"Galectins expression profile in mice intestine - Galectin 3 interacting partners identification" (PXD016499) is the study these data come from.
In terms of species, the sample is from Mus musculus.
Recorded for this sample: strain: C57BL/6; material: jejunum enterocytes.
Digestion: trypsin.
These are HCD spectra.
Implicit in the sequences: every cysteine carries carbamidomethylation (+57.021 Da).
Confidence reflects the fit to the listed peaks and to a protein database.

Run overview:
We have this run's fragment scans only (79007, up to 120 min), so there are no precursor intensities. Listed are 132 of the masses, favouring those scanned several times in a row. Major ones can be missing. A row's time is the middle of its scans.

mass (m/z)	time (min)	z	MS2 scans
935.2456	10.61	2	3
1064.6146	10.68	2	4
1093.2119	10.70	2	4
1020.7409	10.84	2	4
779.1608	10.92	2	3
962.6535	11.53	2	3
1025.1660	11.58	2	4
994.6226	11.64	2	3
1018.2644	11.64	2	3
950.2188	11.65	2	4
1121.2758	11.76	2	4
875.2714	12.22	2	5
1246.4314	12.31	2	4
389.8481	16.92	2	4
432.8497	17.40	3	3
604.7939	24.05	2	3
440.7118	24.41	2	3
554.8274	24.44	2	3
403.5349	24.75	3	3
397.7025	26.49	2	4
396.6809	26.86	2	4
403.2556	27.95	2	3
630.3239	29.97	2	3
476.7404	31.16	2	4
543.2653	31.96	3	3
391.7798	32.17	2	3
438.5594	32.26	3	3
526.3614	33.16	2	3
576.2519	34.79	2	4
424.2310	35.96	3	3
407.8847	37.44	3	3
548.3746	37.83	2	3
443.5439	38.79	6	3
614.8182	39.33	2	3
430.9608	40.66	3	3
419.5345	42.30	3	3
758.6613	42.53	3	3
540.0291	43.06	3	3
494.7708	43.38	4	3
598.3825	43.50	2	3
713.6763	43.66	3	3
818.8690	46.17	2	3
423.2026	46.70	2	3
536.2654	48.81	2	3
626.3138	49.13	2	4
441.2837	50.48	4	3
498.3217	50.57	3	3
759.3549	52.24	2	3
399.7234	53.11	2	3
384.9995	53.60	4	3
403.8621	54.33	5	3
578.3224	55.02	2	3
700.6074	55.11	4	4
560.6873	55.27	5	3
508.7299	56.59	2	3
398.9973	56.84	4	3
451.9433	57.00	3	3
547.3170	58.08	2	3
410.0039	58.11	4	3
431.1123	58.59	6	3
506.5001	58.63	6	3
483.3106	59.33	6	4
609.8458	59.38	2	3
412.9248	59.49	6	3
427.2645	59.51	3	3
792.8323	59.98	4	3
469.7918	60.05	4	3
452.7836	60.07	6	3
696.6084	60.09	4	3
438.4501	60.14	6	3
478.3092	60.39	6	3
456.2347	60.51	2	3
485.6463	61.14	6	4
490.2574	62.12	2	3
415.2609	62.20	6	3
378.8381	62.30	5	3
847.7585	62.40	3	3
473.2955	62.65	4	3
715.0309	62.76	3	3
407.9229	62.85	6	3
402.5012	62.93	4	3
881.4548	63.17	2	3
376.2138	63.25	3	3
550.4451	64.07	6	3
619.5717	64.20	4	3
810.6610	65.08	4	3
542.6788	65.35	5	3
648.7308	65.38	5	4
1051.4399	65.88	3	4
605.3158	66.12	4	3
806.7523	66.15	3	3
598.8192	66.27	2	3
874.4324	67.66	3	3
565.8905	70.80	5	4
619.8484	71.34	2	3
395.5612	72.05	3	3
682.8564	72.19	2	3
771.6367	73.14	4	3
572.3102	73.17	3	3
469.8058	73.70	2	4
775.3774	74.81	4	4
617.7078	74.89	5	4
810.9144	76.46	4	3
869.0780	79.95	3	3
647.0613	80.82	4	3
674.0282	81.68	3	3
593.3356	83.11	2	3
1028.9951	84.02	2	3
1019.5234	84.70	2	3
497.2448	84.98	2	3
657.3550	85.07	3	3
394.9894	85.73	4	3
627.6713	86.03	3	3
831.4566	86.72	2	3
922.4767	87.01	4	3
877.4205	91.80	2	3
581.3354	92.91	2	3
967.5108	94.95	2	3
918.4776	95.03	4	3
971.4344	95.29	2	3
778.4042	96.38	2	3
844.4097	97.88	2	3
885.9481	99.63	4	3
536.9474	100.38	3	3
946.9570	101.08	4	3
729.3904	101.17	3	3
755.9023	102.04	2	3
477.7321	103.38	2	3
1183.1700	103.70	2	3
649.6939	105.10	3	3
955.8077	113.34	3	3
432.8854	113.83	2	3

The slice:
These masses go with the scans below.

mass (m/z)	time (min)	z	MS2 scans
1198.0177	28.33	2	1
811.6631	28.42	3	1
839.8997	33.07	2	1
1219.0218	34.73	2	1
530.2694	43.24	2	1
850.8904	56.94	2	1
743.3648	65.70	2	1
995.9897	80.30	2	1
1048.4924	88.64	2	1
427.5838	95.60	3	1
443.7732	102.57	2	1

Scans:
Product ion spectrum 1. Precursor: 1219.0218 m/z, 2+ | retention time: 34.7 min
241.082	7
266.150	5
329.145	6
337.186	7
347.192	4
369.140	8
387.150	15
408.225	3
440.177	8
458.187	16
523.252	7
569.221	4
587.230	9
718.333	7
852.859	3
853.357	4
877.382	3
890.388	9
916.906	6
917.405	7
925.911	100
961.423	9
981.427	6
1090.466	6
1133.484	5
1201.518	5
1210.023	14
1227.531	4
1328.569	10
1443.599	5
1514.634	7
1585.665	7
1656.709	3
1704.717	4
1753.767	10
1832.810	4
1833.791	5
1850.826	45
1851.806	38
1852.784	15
Proposed peptide: (+42.01)-SEQAEPPAAADTHEAGDQNEAEK
Assignment confidence: 0.85
Alternatives: other, probability 0.15
Fragment annotation:
- b2-H2O, 241.082
- internal PPA, 266.150
- internal EQA, 329.145
- internal PPAA, 337.186
- y3, 347.192
- b3-H2O, 369.140
- b3, 387.150
- internal PPAAA, 408.225
- b4-H2O, 440.177
- b4, 458.187
- internal PPAAAD, 523.252
- b5-H2O, 569.221
- b5, 587.230
- y6, 718.333
- y17^2+, 877.382
- y8, 890.388
- y18-H2O^2+, 916.906
- y18-NH3^2+, 917.405
- y18^2+, 925.911
- y9, 961.423
- y10, 1090.466
- precursor-H2O^2+, 1210.023
- y11, 1227.531
- y12, 1328.569
- y13, 1443.599
- y14, 1514.634
- y15, 1585.665
- y16, 1656.709
- y17, 1753.767
- y18-H2O, 1832.810
- y18-NH3, 1833.791
- y18, 1850.826

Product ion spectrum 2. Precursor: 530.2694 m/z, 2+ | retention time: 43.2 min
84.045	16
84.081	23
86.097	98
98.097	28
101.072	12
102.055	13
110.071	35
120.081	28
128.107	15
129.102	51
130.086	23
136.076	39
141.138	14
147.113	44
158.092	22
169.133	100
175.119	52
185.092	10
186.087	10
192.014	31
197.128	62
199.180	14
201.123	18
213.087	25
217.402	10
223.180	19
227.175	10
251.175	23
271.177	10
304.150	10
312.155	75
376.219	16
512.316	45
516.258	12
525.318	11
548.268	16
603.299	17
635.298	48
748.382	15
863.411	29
Proposed peptide: (+26.02)-VADISGDTQK
Assignment confidence: 0.85
Alternatives: other, probability 0.15
Fragment annotation:
- imm Q-NH3, 84.045
- imm K-NH3, 84.081
- imm L/I, 86.097
- a1, 98.097
- imm Q, 101.072
- y1-H2O, 129.102
- y1-NH3, 130.086
- y1, 147.113
- a2, 169.133
- b2, 197.128
- internal IS, 201.123
- b3, 312.155
- y3, 376.219
- y5, 548.268
- y6, 635.298
- y7, 748.382
- y8, 863.411

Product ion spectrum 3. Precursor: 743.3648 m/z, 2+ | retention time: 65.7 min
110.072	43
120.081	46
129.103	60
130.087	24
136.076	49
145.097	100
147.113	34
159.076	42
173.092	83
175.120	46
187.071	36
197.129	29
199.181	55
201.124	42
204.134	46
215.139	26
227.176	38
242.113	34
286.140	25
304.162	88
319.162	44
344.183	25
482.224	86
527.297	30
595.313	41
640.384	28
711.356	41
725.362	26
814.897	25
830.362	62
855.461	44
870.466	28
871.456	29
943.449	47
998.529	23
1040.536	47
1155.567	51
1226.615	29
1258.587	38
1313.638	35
Proposed peptide: TASADGQIFIYDGK
Assignment confidence: 0.99
Fragment annotation:
- imm F, 120.081
- y1-H2O, 129.103
- y1-NH3, 130.087
- imm Y, 136.076
- a2, 145.097
- y1, 147.113
- internal AS, 159.076
- b2, 173.092
- internal AD, 187.071
- y2, 204.134
- b3-H2O, 242.113
- y3, 319.162
- y4, 482.224
- y5, 595.313
- y7, 855.461
- y9, 1040.536
- y10, 1155.567
- y11, 1226.615
- y12, 1313.638

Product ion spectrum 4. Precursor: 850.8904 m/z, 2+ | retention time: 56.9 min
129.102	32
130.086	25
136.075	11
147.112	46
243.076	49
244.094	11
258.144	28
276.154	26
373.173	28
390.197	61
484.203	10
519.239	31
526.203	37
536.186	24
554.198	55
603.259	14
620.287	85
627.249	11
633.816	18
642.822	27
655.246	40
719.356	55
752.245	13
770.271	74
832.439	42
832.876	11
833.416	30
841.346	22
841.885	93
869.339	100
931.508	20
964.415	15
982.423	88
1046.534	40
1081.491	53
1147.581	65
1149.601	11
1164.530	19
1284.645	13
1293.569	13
Proposed peptide: no peptide assigned

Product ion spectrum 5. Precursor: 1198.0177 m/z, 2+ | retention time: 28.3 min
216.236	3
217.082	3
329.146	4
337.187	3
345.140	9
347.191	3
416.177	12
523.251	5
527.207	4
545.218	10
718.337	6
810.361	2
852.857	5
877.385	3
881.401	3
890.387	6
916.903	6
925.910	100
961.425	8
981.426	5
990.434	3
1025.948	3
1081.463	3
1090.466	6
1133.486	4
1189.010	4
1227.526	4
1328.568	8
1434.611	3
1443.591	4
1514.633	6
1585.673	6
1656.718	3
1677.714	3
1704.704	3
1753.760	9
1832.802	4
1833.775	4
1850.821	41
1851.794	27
Against scan 1, the neutral mass is about 42.01 Da lighter. Shared peaks include scan 1's y13, y14, y15, y16, y17, y17^2+, y18 and y18^2+. Moved by the same mass: scan 1's b3 to 345.140, b4 to 416.177, b5 to 545.218.
Proposed peptide: SEQAEPPAAADTHEAGDQNEAEK
Assignment confidence: 0.99
Fragment annotation:
- b2, 217.082
- internal EQA, 329.146
- internal PPAA, 337.187
- b3, 345.140
- y3, 347.191
- b4, 416.177
- internal PPAAAD, 523.251
- b5-H2O, 527.207
- b5, 545.218
- y6, 718.337
- b8, 810.361
- y17^2+, 877.385
- b9, 881.401
- y8, 890.387
- y18-H2O^2+, 916.903
- y18^2+, 925.910
- y9, 961.425
- y19-H2O^2+, 981.426
- y19^2+, 990.434
- y20^2+, 1025.948
- y21-NH3^2+, 1081.463
- y10, 1090.466
- precursor-H2O^2+, 1189.010
- y11, 1227.526
- y12, 1328.568
- b14, 1434.611
- y13, 1443.591
- y14, 1514.633
- y15, 1585.673
- y16, 1656.718
- b17, 1677.714
- y17, 1753.760
- y18-H2O, 1832.802
- y18-NH3, 1833.775
- y18, 1850.821

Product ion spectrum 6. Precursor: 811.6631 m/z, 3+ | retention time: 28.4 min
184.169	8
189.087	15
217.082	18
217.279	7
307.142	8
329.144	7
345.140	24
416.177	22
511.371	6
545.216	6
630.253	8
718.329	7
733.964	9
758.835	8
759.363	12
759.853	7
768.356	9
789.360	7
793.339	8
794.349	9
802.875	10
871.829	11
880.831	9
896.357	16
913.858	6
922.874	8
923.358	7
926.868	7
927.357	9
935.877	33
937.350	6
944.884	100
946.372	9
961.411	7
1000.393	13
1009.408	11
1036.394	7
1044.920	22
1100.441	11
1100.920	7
Proposed peptide: SEQAEPPAAADTHEAGDQNEAEK with a calcium ion in place of two protons (+37.947 Da) (unlocalised)
Assignment confidence: 0.40
Alternatives: other, probability 0.60
Fragment annotation:
- a2, 189.087
- b2, 217.082
- internal EQA, 329.144
- b3, 345.140
- b4, 416.177
- b5, 545.216
- y6, 718.329
- b8-NH3, 793.339
- y17^2+, 896.357
- y18-H2O^2+, 935.877
- y18^2+, 944.884
- y9, 961.411
- y19-H2O^2+, 1000.393
- y19^2+, 1009.408
- y20-NH3^2+, 1036.394
- y20^2+, 1044.920
- y21-NH3^2+, 1100.441

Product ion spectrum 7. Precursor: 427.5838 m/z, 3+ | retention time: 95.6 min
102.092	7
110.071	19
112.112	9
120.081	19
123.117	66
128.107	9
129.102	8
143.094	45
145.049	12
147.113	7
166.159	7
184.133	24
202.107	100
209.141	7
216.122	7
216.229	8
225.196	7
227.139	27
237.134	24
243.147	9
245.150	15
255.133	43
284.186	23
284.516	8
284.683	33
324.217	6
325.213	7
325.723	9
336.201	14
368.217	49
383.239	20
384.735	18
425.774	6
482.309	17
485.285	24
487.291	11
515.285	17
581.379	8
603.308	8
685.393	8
Proposed peptide: (+26.02)-LDLFANVVHVK
Assignment confidence: 0.90
Fragment annotation:
- imm H, 110.071
- a1, 112.112
- imm F, 120.081
- y1-H2O, 129.102
- y1, 147.113
- a2, 227.139
- b2, 255.133
- internal VVH, 336.201
- b3, 368.217
- y3, 383.239
- y4, 482.309
- a4, 487.291
- b4, 515.285
- y5, 581.379

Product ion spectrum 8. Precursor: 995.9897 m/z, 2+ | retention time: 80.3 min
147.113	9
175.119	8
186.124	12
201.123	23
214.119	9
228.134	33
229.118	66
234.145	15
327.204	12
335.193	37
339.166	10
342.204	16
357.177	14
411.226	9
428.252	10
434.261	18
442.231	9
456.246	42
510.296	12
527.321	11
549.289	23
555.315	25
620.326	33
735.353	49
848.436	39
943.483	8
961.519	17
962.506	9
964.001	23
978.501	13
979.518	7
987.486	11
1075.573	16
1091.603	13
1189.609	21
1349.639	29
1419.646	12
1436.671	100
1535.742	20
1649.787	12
Proposed peptide: VELNVSCNNLLDADVTSK
Assignment confidence: 0.99
Fragment annotation:
- y1, 147.113
- internal NV-CO, 186.124
- a2, 201.123
- internal NV, 214.119
- internal LN, 228.134
- b2, 229.118
- y2, 234.145
- internal LNV, 327.204
- y3, 335.193
- internal ELN-H2O, 339.166
- b3, 342.204
- internal ELN, 357.177
- a4, 428.252
- y4, 434.261
- b4, 456.246
- a5, 527.321
- y5, 549.289
- b5, 555.315
- y6, 620.326
- y7, 735.353
- y8, 848.436
- y9, 961.519
- precursor-NH3^2+, 987.486
- y10, 1075.573
- y11, 1189.609
- y12, 1349.639
- y13-NH3, 1419.646
- y13, 1436.671
- y14, 1535.742
- y15, 1649.787

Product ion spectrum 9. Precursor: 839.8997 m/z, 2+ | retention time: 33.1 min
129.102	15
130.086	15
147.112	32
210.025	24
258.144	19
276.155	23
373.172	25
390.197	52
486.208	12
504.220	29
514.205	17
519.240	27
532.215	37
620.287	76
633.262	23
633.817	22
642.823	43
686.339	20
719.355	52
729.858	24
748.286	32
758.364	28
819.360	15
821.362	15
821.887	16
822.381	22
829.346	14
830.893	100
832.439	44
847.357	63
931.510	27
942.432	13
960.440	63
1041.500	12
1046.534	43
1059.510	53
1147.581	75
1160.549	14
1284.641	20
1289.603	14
Proposed peptide: YGSSHTDVIVTENEK
Assignment confidence: 0.99
Fragment annotation:
- y1-H2O, 129.102
- y1-NH3, 130.086
- y1, 147.112
- y2-H2O, 258.144
- y2, 276.155
- y3-NH3, 373.172
- y3, 390.197
- a5, 504.220
- b5-H2O, 514.205
- y4, 519.240
- b5, 532.215
- y5, 620.287
- b6, 633.262
- y11-H2O^2+, 633.817
- y11^2+, 642.823
- y12^2+, 686.339
- y6, 719.355
- y13^2+, 729.858
- b7, 748.286
- y14^2+, 758.364
- a8, 819.360
- b8-H2O, 829.346
- precursor-H2O^2+, 830.893
- y7, 832.439
- b8, 847.357
- y8, 931.510
- b9-H2O, 942.432
- b9, 960.440
- b10-H2O, 1041.500
- y9, 1046.534
- b10, 1059.510
- y10, 1147.581
- b11, 1160.549
- y11, 1284.641
- b12, 1289.603

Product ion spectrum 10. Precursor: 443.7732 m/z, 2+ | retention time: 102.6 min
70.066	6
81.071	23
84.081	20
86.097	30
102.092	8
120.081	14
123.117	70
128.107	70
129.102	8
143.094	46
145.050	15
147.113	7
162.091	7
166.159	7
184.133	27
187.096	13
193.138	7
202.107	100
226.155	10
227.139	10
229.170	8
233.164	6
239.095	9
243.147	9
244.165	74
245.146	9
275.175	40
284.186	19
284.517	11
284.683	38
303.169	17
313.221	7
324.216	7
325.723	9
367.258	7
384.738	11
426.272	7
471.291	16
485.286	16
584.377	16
Proposed peptide: (+42.01)-LFIGGIPK
Assignment confidence: 0.85
Alternatives: other, probability 0.15
Fragment annotation:
- imm P, 70.066
- imm K-NH3, 84.081
- imm L/I, 86.097
- imm F, 120.081
- a1, 128.107
- y1-H2O, 129.102
- y1, 147.113
- y2-H2O, 226.155
- y2-NH3, 227.139
- y2, 244.165
- a2, 275.175
- b2, 303.169
- y5, 471.291
- y6, 584.377

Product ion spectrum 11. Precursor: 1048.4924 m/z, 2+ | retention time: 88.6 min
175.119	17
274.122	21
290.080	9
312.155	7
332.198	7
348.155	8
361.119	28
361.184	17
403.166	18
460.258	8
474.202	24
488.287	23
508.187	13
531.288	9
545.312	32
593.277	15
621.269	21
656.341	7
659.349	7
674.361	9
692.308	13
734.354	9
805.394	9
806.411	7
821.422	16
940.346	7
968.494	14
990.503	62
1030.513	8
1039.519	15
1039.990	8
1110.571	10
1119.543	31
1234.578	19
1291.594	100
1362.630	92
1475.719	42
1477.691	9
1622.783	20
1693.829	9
Proposed peptide: LCEAFLAGDEPSFQAVADR
Assignment confidence: 0.99
Fragment annotation:
- y1, 175.119
- b2, 274.122
- internal CE, 290.080
- internal AFL, 332.198
- internal EAF, 348.155
- internal CEA, 361.119
- y3, 361.184
- b3, 403.166
- y4, 460.258
- b4, 474.202
- internal CEAF, 508.187
- y5, 531.288
- a5, 593.277
- b5, 621.269
- y6, 659.349
- b6, 734.354
- b7, 805.394
- y7, 806.411
- y9, 990.503
- precursor-NH3^2+, 1039.990
- y10, 1119.543
- y11, 1234.578
- y12, 1291.594
- y13, 1362.630
- y14, 1475.719
- y15, 1622.783
- y16, 1693.829

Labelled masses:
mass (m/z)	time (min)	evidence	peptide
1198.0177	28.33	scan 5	SEQAEPPAAADTHEAGDQNEAEK
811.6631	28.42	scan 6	SEQAEPPAAADTHEAGDQNEAEK with a calcium ion in place of two protons (+37.947 Da); the site is not settled (only a guess)
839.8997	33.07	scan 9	YGSSHTDVIVTENEK
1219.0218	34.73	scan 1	(+42.01)-SEQAEPPAAADTHEAGDQNEAEK
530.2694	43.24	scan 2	(+26.02)-VADISGDTQK
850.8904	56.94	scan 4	unassigned
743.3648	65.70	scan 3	TASADGQIFIYDGK
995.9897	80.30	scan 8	VELNVSCNNLLDADVTSK
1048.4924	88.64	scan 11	LCEAFLAGDEPSFQAVADR
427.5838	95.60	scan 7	(+26.02)-LDLFANVVHVK
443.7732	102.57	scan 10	(+42.01)-LFIGGIPK